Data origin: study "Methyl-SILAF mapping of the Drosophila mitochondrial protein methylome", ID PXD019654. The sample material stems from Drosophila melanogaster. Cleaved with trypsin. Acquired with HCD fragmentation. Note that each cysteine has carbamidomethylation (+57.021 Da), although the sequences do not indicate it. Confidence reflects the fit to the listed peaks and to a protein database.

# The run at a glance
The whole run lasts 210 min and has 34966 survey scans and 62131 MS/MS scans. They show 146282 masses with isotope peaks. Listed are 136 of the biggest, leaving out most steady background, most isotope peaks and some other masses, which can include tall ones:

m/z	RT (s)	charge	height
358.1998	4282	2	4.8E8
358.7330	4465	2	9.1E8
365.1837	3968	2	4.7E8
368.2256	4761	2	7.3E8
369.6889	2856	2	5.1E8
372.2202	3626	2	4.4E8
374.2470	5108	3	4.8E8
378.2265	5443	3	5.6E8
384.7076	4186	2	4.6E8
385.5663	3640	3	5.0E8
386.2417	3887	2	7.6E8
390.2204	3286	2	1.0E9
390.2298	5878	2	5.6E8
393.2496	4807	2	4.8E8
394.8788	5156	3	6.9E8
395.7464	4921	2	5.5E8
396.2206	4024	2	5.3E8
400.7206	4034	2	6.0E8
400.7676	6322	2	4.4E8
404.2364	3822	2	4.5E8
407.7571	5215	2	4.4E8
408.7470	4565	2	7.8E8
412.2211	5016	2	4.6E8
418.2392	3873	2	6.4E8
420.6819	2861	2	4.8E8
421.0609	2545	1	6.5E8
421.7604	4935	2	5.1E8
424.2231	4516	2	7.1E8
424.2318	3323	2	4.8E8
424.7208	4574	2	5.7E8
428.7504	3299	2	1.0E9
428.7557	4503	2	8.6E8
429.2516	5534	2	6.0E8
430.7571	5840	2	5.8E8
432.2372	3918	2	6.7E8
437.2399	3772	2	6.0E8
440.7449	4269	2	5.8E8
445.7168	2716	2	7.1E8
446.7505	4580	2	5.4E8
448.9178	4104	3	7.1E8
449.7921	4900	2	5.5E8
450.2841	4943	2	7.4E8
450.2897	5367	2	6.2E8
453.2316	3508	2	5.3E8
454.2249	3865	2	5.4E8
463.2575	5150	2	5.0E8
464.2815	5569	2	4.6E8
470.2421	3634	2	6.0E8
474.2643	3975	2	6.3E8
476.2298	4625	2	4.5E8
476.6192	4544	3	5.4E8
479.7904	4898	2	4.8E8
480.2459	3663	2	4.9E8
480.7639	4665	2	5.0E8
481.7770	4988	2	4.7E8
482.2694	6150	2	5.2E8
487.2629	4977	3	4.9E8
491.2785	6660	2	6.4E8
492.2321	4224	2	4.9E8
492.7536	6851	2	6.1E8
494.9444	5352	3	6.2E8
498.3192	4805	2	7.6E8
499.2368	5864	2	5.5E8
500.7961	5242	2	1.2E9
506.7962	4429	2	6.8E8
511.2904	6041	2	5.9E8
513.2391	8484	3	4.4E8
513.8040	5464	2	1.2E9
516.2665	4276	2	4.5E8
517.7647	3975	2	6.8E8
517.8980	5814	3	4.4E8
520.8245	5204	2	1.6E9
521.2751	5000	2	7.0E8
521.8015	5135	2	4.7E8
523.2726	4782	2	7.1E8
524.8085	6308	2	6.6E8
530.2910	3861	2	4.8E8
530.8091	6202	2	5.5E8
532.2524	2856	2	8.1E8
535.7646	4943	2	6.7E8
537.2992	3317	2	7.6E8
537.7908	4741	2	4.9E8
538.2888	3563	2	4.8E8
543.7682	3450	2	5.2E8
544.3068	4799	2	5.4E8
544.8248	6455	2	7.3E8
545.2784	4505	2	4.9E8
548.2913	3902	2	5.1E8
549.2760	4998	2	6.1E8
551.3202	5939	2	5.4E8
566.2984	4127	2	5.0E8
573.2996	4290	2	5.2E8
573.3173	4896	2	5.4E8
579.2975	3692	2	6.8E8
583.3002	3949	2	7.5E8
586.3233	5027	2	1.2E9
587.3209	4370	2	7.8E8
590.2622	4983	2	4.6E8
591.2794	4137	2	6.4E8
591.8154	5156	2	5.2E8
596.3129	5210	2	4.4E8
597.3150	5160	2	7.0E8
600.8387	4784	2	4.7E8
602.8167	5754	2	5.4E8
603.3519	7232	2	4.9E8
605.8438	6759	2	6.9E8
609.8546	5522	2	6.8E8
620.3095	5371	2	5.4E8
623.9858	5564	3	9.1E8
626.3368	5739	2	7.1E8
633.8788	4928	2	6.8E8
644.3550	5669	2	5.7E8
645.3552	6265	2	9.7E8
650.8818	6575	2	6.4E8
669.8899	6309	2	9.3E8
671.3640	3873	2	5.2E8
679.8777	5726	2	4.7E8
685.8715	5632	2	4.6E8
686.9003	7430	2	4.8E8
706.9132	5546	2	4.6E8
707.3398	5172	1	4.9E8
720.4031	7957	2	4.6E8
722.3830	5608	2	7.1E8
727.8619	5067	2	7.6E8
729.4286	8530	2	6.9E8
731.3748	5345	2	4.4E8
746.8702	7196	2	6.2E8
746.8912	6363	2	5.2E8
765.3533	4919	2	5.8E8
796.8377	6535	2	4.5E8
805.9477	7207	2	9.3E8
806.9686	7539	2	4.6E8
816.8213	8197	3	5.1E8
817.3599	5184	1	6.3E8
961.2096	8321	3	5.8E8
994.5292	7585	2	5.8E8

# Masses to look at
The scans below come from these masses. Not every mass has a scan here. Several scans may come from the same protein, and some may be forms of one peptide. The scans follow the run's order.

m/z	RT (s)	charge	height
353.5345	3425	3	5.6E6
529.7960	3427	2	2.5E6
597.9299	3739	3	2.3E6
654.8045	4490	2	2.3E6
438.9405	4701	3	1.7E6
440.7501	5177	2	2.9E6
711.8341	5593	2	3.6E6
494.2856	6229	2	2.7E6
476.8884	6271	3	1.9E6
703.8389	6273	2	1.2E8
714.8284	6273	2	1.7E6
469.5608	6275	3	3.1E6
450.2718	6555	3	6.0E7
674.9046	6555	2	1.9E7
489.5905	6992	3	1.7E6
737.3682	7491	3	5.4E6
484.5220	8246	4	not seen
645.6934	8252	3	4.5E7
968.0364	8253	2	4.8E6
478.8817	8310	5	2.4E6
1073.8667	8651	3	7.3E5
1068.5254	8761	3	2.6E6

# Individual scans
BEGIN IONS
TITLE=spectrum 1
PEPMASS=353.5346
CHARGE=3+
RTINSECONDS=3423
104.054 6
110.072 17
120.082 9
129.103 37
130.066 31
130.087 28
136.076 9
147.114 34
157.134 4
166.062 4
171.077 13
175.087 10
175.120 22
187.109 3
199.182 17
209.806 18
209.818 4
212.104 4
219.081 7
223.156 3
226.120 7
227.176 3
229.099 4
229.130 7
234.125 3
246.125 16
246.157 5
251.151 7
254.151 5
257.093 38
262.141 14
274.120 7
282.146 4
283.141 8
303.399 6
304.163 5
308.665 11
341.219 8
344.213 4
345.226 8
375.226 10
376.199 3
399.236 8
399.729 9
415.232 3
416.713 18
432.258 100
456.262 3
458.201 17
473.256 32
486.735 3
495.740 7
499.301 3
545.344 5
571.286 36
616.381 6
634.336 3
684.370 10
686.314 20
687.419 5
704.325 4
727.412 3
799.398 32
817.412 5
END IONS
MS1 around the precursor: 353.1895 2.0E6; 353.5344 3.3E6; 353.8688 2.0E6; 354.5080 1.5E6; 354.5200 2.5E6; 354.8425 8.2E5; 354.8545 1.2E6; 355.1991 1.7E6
Likeliest peptide: ILARDDLDK (near certain)
Ion assignments: y1-H2O 129.103 | y1-NH3 130.087 | y1 147.114 | a2 199.182 | b2 227.176 | y2 262.141 | y3 375.226 | y7++ 416.713 | int. LARD 456.262 | int. ARDD 458.201 | y8++ 473.256 | b6 684.370
Likely also present: DMQAAIKER (3+), giving y1 175.120 | y2 304.163 | y3 432.258 | y4 545.344 | y5 616.381 | y6 687.419

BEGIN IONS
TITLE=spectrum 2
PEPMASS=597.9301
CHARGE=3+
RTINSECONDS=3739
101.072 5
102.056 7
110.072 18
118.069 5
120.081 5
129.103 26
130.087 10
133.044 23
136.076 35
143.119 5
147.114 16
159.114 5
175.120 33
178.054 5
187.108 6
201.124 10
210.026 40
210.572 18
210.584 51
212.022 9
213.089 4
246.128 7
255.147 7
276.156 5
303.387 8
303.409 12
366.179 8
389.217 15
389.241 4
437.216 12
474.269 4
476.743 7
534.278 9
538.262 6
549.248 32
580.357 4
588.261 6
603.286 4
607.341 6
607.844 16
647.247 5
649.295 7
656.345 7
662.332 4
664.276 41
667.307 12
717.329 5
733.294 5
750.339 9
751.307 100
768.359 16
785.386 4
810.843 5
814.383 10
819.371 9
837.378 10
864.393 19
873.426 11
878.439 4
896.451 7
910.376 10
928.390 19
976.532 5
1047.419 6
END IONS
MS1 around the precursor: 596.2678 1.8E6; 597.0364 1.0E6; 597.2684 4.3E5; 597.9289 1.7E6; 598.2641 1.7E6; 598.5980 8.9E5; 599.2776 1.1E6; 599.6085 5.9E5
Likeliest peptide: no reliable match

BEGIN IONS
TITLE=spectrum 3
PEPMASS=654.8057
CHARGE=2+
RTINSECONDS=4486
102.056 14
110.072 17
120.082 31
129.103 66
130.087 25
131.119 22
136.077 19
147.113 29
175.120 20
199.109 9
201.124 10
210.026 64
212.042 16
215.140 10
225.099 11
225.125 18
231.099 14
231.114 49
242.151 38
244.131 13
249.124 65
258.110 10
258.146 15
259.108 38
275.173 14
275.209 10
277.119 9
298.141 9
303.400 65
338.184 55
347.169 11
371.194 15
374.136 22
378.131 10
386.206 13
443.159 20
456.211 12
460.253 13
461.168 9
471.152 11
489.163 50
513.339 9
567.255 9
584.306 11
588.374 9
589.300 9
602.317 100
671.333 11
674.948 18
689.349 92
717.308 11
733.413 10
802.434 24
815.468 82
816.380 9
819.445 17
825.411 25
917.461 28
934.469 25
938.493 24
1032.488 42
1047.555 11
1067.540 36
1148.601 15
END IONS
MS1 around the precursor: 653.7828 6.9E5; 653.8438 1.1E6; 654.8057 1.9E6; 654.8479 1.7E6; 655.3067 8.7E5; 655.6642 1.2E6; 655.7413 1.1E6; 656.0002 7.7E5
Likeliest peptide: EFDDLSPTEQK (near certain)
Ion assignments: a1 102.056 | imm F 120.082 | y1-H2O 129.103 | y1-NH3 130.087 | y1 147.113 | a2 249.124 | y2-NH3 258.146 | b2-H2O 259.108 | y2 275.173 | b2 277.119 | b3-H2O 374.136 | int. FDD 378.131 | y3-H2O 386.206 | int. PTEQ 456.211 | b4-H2O 489.163 | y5-H2O 584.306 | y5 602.317 | y6-H2O 671.333 | y6 689.349 | y7 802.434 | y8 917.461 | y9 1032.488
Likely also present: DKTEDQVTIDCAEAIKK (3+), giving b2 244.131 | y2 275.209 | y5 588.374 | b6 717.308 | b7 816.380 | y7 819.445 | y8 934.469 | y9 1047.555 | y10 1148.601

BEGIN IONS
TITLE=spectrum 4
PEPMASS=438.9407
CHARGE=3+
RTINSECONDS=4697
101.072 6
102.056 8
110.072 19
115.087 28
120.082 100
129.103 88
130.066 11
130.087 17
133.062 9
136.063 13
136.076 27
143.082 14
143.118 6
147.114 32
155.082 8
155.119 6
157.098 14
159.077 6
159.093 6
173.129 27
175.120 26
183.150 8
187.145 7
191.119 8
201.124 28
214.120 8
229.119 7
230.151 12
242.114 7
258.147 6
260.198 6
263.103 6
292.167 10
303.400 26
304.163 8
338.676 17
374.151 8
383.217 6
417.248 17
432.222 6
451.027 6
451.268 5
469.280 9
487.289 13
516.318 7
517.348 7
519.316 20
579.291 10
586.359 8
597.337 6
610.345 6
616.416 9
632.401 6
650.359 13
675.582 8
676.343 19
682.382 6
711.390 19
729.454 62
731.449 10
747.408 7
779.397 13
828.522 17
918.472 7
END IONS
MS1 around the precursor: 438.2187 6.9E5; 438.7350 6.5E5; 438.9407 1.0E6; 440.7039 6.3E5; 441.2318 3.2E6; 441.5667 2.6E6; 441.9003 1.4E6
Likeliest peptide: VGTTKVPLTSALK (near certain)
Ion assignments: a2 129.103 | y1-NH3 130.087 | y1 147.114 | b2 157.098 | y4-NH3++ 201.124 | a3 230.151 | b3 258.147 | y2 260.198 | b5-H2O 469.280 | b5 487.289 | y5 519.316 | b6 586.359 | y6 632.401 | y7 729.454 | y8 828.522

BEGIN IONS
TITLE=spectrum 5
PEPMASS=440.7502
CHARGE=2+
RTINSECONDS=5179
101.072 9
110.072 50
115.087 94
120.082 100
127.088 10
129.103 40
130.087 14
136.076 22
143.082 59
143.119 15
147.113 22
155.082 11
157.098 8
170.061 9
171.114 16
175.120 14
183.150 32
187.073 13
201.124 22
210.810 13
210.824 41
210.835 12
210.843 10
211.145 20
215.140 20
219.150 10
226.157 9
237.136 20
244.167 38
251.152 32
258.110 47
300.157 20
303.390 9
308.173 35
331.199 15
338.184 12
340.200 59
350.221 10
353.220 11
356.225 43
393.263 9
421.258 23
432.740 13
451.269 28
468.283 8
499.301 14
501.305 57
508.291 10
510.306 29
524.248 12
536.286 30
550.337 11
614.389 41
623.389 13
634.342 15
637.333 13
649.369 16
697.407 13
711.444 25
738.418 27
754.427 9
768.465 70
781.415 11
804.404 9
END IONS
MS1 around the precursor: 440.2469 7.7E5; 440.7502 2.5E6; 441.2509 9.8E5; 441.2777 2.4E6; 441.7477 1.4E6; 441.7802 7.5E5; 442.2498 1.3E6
Likeliest peptide: AADLAVHLA (very likely)
Ion assignments: imm H 110.072 | a2 115.087 | b2 143.082 | b3 258.110 | int. ADL 300.157 | int. AVH 308.173 | y3 340.200 | int. VHL 350.221 | y4-H2O 421.258 | y5 510.306 | y6 623.389 | y7 738.418

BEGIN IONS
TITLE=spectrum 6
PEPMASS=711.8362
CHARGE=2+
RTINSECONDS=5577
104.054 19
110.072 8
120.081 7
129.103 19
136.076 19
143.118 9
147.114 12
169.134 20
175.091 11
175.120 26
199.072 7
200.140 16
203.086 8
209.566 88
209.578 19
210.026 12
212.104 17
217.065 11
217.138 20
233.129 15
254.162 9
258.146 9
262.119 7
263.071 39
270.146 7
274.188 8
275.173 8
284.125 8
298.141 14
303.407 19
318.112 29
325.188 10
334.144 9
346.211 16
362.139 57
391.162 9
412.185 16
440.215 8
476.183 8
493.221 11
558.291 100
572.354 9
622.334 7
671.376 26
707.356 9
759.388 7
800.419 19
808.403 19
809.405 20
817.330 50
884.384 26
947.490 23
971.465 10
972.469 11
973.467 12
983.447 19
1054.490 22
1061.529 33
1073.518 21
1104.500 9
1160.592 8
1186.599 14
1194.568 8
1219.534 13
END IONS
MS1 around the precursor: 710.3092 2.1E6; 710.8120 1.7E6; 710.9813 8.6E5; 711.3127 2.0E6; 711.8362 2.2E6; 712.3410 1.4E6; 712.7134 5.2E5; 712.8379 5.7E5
Likeliest peptide: M(+15.99)DVNFEIPDAQK (near certain)
Ion assignments: imm M 104.054 | imm F 120.081 | y1-H2O 129.103 | y1 147.114 | b2-CH4SO 199.072 | y2-NH3 258.146 | b2 263.071 | y2 275.173 | int. PDA 284.125 | b3-CH4SO 298.141 | a3 334.144 | y3 346.211 | b3 362.139 | int. NFE 391.162 | b4-CH4SO 412.185 | b4 476.183 | y5 558.291 | y6 671.376 | y7 800.419 | y8 947.490 | y9 1061.529 | y10 1160.592
Likely also present: MADMYTTLSACR (2+), giving y1 175.120 | b2 203.086 | b3 318.112 | y4 493.221 | y6 707.356 | y7 808.403 | y8 971.465

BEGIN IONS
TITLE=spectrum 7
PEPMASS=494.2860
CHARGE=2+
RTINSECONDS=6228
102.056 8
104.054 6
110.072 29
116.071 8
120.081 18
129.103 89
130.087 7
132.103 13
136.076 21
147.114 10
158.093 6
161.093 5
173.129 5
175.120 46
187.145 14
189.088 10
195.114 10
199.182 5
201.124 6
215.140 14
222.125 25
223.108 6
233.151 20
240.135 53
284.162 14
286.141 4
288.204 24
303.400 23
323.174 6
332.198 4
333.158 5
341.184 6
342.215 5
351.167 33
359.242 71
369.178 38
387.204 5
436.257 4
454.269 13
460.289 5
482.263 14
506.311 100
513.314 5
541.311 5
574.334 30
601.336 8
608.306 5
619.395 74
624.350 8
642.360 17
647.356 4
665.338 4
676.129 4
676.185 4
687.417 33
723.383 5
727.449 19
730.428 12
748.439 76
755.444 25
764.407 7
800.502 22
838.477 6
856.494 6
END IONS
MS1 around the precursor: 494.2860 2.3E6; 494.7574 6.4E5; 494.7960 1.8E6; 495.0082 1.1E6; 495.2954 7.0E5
Likeliest peptide: (-17.03)-QKELFALR (near certain)
Ion assignments: imm E 102.056 | imm F 120.081 | y1-NH3 158.093 | y1 175.120 | b2-H2O 222.125 | b2-NH3 223.108 | b2 240.135 | y2 288.204 | int. LFA 332.198 | a3 341.184 | y3-NH3 342.215 | b3-H2O 351.167 | y3 359.242 | b3 369.178 | a4 454.269 | b4 482.263 | y4 506.311 | y5 619.395 | y6-H2O 730.428 | y6 748.439

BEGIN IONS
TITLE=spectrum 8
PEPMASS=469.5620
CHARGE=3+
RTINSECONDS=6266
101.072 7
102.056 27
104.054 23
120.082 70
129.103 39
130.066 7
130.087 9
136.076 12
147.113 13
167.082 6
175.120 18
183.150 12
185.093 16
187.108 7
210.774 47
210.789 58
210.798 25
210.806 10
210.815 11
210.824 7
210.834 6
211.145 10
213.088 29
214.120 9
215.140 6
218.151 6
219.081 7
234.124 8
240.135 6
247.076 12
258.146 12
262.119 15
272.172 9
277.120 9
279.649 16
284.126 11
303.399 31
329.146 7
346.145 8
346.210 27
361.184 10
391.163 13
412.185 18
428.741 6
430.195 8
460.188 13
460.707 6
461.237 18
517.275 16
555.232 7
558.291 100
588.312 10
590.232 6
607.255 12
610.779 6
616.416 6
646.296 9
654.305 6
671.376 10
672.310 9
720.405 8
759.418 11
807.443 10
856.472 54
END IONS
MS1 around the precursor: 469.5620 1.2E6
Relative to scan 6, the neutral mass is about 15.99 Da lighter. Recurring here: that scan's y1, y3, y5 and y6. Shifted by that mass: scan 6's b2 to 247.076, b3 to 346.145, b4 to 460.188.
Likeliest peptide: MDVNFEIPDAQK (near certain)
Ion assignments: imm Q 101.072 | imm E 102.056 | imm M 104.054 | imm F 120.082 | y1-H2O 129.103 | y1-NH3 130.087 | y1 147.113 | a2 219.081 | b2 247.076 | y2-NH3 258.146 | y5++ 279.649 | int. PDA 284.126 | int. DVN 329.146 | b3 346.145 | y3 346.210 | int. NFE 391.163 | int. PDAQ 412.185 | b4 460.188 | y4 461.237 | y5 558.291 | b5-NH3 590.232 | b5 607.255 | y6 671.376

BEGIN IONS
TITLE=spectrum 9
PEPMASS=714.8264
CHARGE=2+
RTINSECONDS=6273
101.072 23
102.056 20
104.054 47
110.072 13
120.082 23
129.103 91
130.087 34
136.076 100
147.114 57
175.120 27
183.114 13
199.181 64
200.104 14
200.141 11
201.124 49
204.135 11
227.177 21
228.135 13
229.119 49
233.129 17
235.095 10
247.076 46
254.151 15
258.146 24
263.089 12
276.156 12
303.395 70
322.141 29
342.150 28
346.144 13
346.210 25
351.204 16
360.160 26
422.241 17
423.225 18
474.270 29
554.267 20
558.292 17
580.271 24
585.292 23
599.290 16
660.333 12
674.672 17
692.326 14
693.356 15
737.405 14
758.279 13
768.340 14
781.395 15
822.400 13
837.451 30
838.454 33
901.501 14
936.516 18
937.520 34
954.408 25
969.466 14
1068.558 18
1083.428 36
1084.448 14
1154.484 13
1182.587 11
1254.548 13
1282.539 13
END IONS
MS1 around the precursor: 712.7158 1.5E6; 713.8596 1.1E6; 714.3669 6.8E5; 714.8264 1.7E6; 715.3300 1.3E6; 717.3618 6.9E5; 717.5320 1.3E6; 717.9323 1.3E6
Compared with scan 8, this peptide measures about 21.97 Da heavier. The peaks in common include scan 8's b2, b3, y1, y3 and y5.
Likeliest peptide: MDVNFEIPDAQK and a sodium ion in place of a proton (+21.982 Da), position not fixed by the fragments (very likely)
Ion assignments: imm Q 101.072 | imm M 104.054 | imm F 120.082 | y1-H2O 129.103 | y1-NH3 130.087 | y1 147.114 | b2 247.076 | y2-NH3 258.146 | b3 346.144 | y3 346.210 | y5 558.292 | b6 758.279 | y7 822.400 | y8 969.466 | b10 1154.484 | y10 1182.587 | a11 1254.548 | b11 1282.539

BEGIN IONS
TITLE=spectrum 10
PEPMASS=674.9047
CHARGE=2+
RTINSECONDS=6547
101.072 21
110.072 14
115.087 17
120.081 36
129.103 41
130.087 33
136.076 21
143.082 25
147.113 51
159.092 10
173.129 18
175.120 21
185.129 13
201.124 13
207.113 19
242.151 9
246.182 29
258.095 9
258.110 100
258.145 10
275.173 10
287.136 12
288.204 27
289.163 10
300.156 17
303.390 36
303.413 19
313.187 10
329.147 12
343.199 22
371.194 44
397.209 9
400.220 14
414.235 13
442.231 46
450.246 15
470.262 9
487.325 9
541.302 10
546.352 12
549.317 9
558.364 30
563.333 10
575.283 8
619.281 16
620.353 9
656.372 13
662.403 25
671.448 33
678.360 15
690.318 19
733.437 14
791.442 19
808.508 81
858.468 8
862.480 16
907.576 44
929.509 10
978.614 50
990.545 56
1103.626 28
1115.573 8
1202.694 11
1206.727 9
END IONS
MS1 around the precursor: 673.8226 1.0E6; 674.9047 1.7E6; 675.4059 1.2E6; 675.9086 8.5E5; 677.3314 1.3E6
Against scan 5, the neutral mass is about 468.31 Da heavier. The peaks in common include scan 5's b2 and b3. Moved by the same mass: scan 5's y3 to 808.508 (y7 here), y5 to 978.614 (y9 here), y7 to 1206.727 (y11 here).
Likeliest peptide: AADLAVHLAQIVK (near certain)
Ion assignments: imm Q 101.072 | imm H 110.072 | a2 115.087 | y1-H2O 129.103 | y1-NH3 130.087 | b2 143.082 | y1 147.113 | int. LA 185.129 | int. QI 242.151 | y2 246.182 | b3 258.110 | int. ADL 300.156 | int. LAQ 313.187 | a4 343.199 | b4 371.194 | a5 414.235 | b5 442.231 | int. HLAQ 450.246 | y4 487.325 | b6 541.302 | y10++ 546.352 | y5 558.364 | y6 671.448 | b7 678.360 | b8 791.442 | y7 808.508 | b9 862.480 | y8 907.576 | y9 978.614 | b10 990.545 | b11 1103.626 | b12 1202.694 | y11 1206.727

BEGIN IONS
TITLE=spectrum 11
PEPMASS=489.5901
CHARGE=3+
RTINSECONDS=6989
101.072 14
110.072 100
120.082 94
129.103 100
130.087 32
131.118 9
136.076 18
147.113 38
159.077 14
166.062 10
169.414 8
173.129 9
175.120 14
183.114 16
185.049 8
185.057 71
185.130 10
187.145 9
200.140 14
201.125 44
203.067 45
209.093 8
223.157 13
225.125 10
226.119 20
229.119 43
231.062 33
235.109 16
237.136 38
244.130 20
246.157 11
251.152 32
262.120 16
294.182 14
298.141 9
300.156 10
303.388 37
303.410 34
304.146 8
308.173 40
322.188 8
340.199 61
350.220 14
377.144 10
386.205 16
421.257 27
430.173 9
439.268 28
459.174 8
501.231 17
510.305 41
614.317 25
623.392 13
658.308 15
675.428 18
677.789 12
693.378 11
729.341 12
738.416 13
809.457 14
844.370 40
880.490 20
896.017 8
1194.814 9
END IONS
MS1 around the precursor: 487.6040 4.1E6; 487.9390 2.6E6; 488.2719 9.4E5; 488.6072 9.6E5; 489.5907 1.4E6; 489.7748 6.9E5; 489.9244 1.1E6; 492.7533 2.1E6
Compared with scan 5, the neutral mass is about 586.26 Da heavier. Recurring here: that scan's y3, y5, y6 and y7. Moved by the same mass: that scan's b2 to 729.341 (b7 here), b3 to 844.370 (b8 here).
Likeliest peptide: DDLDKAADLAVHLA (near certain)
Ion assignments: imm H 110.072 | y2-H2O 185.130 | a2 203.067 | b2 231.062 | int. ADL 300.156 | int. AVH 308.173 | y3-H2O 322.188 | y3 340.199 | int. VHL 350.220 | int. DKAA 386.205 | y4-H2O 421.257 | y4 439.268 | b4 459.174 | y5 510.305 | y6 623.392 | b6 658.308 | b7 729.341 | y7 738.416 | y8 809.457 | b8 844.370 | y9 880.490

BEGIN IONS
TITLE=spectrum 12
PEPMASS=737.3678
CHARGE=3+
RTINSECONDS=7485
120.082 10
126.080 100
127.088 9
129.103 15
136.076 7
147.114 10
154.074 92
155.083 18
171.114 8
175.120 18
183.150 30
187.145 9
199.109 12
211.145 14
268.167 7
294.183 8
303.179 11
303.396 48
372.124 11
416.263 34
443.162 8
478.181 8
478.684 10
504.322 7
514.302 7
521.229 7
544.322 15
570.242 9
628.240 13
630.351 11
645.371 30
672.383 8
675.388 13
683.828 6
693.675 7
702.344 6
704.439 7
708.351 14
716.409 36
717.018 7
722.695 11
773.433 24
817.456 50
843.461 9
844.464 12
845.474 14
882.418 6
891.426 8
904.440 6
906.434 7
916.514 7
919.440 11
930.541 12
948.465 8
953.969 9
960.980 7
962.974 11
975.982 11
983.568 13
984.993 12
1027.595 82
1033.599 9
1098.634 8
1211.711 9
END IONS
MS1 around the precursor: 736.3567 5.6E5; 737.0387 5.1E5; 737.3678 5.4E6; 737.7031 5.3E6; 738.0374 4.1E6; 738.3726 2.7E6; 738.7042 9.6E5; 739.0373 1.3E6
Likeliest peptide: unassigned

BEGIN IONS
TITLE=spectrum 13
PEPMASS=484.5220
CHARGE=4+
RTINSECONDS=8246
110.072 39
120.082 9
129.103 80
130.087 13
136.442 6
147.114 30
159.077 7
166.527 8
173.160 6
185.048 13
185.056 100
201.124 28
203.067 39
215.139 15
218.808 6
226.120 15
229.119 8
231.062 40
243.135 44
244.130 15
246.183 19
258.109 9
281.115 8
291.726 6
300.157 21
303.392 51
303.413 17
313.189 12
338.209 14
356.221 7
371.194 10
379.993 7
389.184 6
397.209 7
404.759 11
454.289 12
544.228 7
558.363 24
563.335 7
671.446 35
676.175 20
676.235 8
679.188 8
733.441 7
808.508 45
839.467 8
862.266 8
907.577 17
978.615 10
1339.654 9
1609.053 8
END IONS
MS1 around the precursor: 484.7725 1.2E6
Relative to scan 11, this peptide measures about 468.31 Da heavier. Recurring here: scan 11's b2. Moved by the same mass: scan 11's y3 to 808.508 (y7 here), y4 to 907.577 (y8 here), y5 to 978.615 (y9 here).
Likeliest peptide: DDLDKAADLAVHLAQIVK (very likely)
Ion assignments: imm H 110.072 | y1-H2O 129.103 | y1-NH3 130.087 | y1 147.114 | a2 203.067 | b2 231.062 | y2 246.183 | int. AAD 258.109 | int. ADL 300.157 | int. LAQ 313.189 | int. AADL 371.194 | y7++ 404.759 | y8++ 454.289 | y5 558.363 | y6 671.446 | y7 808.508 | y8 907.577 | y9 978.615

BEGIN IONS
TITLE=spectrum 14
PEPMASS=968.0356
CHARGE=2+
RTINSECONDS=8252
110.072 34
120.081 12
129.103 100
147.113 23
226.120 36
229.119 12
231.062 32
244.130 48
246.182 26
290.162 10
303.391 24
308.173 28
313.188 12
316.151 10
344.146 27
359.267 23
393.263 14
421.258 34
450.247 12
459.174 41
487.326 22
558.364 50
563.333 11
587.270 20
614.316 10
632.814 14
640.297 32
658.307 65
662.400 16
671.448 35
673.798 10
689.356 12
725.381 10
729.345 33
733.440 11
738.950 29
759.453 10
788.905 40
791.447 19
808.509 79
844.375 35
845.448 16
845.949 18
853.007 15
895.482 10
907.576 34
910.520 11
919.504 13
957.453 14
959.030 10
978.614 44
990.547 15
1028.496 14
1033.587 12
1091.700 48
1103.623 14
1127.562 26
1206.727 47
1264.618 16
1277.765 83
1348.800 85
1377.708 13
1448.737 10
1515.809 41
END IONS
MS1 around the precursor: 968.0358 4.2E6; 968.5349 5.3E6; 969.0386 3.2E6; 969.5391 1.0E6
Same neutral mass as scan 13, in a different charge state and at about the same time. Recurring here: that scan's b2, y1, y2, y5, y6, y7, y8 and y9.
Likeliest peptide: DDLDKAADLAVHLAQIVK (near certain)
Ion assignments: imm H 110.072 | y1-H2O 129.103 | y1 147.113 | int. DL 229.119 | b2 231.062 | int. DK 244.130 | y2 246.182 | int. AVH 308.173 | int. LAQ 313.188 | a3 316.151 | b3 344.146 | y3 359.267 | int. LAVH 421.258 | int. HLAQ 450.247 | b4 459.174 | y4 487.326 | y5 558.364 | b5 587.270 | b12++ 632.814 | b6-H2O 640.297 | b6 658.307 | y6 671.448 | b13++ 689.356 | b7 729.345 | y14++ 738.950 | b15++ 788.905 | y7 808.509 | b8 844.375 | b16++ 845.448 | b16++ isotope 845.949 | y16++ 853.007 | y8 907.576 | y17++ 910.520 | b9 957.453 | p-H2O++ 959.030 | y9 978.614 | b10 1028.496 | y10 1091.700 | b11 1127.562 | y11 1206.727 | b12 1264.618 | y12 1277.765 | y13 1348.800 | b13 1377.708 | b14 1448.737

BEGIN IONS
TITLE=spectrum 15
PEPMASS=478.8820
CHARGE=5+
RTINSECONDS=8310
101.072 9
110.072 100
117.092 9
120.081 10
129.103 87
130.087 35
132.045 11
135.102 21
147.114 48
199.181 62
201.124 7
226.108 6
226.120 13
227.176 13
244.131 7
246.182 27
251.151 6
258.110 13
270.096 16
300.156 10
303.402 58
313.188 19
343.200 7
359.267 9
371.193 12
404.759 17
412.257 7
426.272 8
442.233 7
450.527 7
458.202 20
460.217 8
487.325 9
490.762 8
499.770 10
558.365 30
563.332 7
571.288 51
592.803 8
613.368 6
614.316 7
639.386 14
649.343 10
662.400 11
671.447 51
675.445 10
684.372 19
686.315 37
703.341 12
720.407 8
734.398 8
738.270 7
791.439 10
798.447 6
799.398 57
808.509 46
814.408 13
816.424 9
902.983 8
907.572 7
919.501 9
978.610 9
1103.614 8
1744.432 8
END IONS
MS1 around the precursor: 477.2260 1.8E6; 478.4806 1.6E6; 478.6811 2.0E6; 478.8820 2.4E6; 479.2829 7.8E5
Likeliest peptide: ILARDDLDKAADLAVHLAQIVK isolated at M+2 (near certain)
Ion assignments: imm Q 101.072 | imm H 110.072 | y1-H2O 129.103 | y1-NH3 130.087 | y1 147.114 | a2 199.181 | b2 227.176 | int. DK 244.131 | y2 246.182 | int. HL 251.151 | int. AAD 258.110 | int. ADL 300.156 | int. LAQ 313.188 | y3 359.267 | int. AADL 371.193 | y7++ 404.759 | int. AQIV 412.257 | int. LAQI 426.272 | int. ARDD 458.202 | y4 487.325 | y5 558.365 | y12++ 639.386 | b12++ 649.343 | y6 671.447 | b6 684.372 | y7 808.509 | y8 907.572 | y9 978.610

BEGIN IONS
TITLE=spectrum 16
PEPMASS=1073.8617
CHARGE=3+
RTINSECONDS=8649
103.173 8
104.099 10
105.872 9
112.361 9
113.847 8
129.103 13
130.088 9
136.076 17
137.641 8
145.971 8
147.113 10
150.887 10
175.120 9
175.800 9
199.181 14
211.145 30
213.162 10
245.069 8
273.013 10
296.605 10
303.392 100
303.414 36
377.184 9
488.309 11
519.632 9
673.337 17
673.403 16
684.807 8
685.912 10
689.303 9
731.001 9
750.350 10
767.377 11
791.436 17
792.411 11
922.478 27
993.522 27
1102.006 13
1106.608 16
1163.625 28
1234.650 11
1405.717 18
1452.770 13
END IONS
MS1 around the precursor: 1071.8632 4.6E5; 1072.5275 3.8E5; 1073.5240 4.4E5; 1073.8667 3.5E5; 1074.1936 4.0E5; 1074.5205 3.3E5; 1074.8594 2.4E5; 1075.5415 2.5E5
Likeliest peptide: YNLNYIALDGTIGCM(+15.99)VNGAGLAMATMDIIK (likely); else YNLNYVAM(+15.99)DGNIGCLVNGAGLAMATMDIIK isolated at M+1 (long shot)
More than one peptide fits the precursor and some of the fragments.
Ion assignments (top candidate): y1-H2O 129.103 | y1-NH3 130.088 | imm Y 136.076 | y1 147.113 | y4 488.309 | y7 791.436 | y8 922.478 | y9 993.522 | y10 1106.608 | y11 1163.625 | y12 1234.650 | y14 1405.717

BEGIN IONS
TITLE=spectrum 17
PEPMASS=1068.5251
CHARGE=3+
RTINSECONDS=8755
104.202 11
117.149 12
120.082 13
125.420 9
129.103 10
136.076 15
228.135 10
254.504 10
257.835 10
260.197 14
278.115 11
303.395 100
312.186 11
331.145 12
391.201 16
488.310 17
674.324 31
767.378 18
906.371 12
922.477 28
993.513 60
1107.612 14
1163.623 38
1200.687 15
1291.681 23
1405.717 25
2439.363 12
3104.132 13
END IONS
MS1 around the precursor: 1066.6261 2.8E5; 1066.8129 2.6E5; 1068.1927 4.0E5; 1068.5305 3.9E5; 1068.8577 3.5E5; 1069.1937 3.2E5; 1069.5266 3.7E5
Likeliest peptide: YNLNYVAMDGNIGCLVNGAGLAMATMDIIK isolated at M+1 (very likely)
Ion assignments: y1-H2O 129.103 | imm Y 136.076 | int. NL 228.135 | y2 260.197 | b2 278.115 | int. IGC 331.145 | b3 391.201 | y4 488.310 | b6 767.378 | y8 922.477 | y9 993.513 | y11 1163.623 | y13 1291.681 | y14 1405.717

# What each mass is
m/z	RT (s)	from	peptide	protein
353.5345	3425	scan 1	ILARDDLDK	ScsbetaA
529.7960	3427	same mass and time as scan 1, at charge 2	ILARDDLDK	ScsbetaA
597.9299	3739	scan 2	unlabelled	-
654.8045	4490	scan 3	EFDDLSPTEQK	SERCA
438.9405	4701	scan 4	VGTTKVPLTSALK	SERCA
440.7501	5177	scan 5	AADLAVHLA	ScsbetaA
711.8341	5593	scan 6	M(+15.99)DVNFEIPDAQK	ScsbetaA
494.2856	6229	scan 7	(-17.03)-QKELFALR	ScsbetaA
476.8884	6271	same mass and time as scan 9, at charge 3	MDVNFEIPDAQK with a sodium ion in place of a proton (+21.982 Da) (unlocalised)	ScsbetaA
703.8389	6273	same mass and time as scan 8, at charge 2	MDVNFEIPDAQK	ScsbetaA
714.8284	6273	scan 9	MDVNFEIPDAQK plus a sodium ion in place of a proton (+21.982 Da), site not determined	ScsbetaA
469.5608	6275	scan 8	MDVNFEIPDAQK	ScsbetaA
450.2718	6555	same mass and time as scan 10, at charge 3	AADLAVHLAQIVK	ScsbetaA
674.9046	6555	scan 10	AADLAVHLAQIVK	ScsbetaA
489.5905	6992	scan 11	DDLDKAADLAVHLA	ScsbetaA
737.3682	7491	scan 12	unlabelled	-
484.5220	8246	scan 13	DDLDKAADLAVHLAQIVK	ScsbetaA
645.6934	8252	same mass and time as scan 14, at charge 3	DDLDKAADLAVHLAQIVK	ScsbetaA
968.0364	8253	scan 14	DDLDKAADLAVHLAQIVK	ScsbetaA
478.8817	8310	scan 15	ILARDDLDKAADLAVHLAQIVK isolated at M+2	ScsbetaA
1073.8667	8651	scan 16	YNLNYIALDGTIGCM(+15.99)VNGAGLAMATMDIIK (uncertain)	ScsbetaA, if the peptide is right
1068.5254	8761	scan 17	YNLNYVAMDGNIGCLVNGAGLAMATMDIIK isolated at M+1	ScsbetaG

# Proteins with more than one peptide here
- Scans 1, 5, 6, 7, 8, 9, 10, 11, 13, 14 and 15: 8 peptides of Succinate--CoA ligase [ADP-forming] subunit beta, mitochondrial (ScsbetaA, Q9VHJ8). These scans cover residues 270-277, 412-433 and 440-451 of its 502 residues. Scan 16 may belong here too.
- Scans 3 and 4: 2 peptides of Calcium-transporting ATPase sarcoplasmic/endoplasmic reticulum type (SERCA, P22700). These scans cover residues 530-542 and 657-667 of its 1020 residues.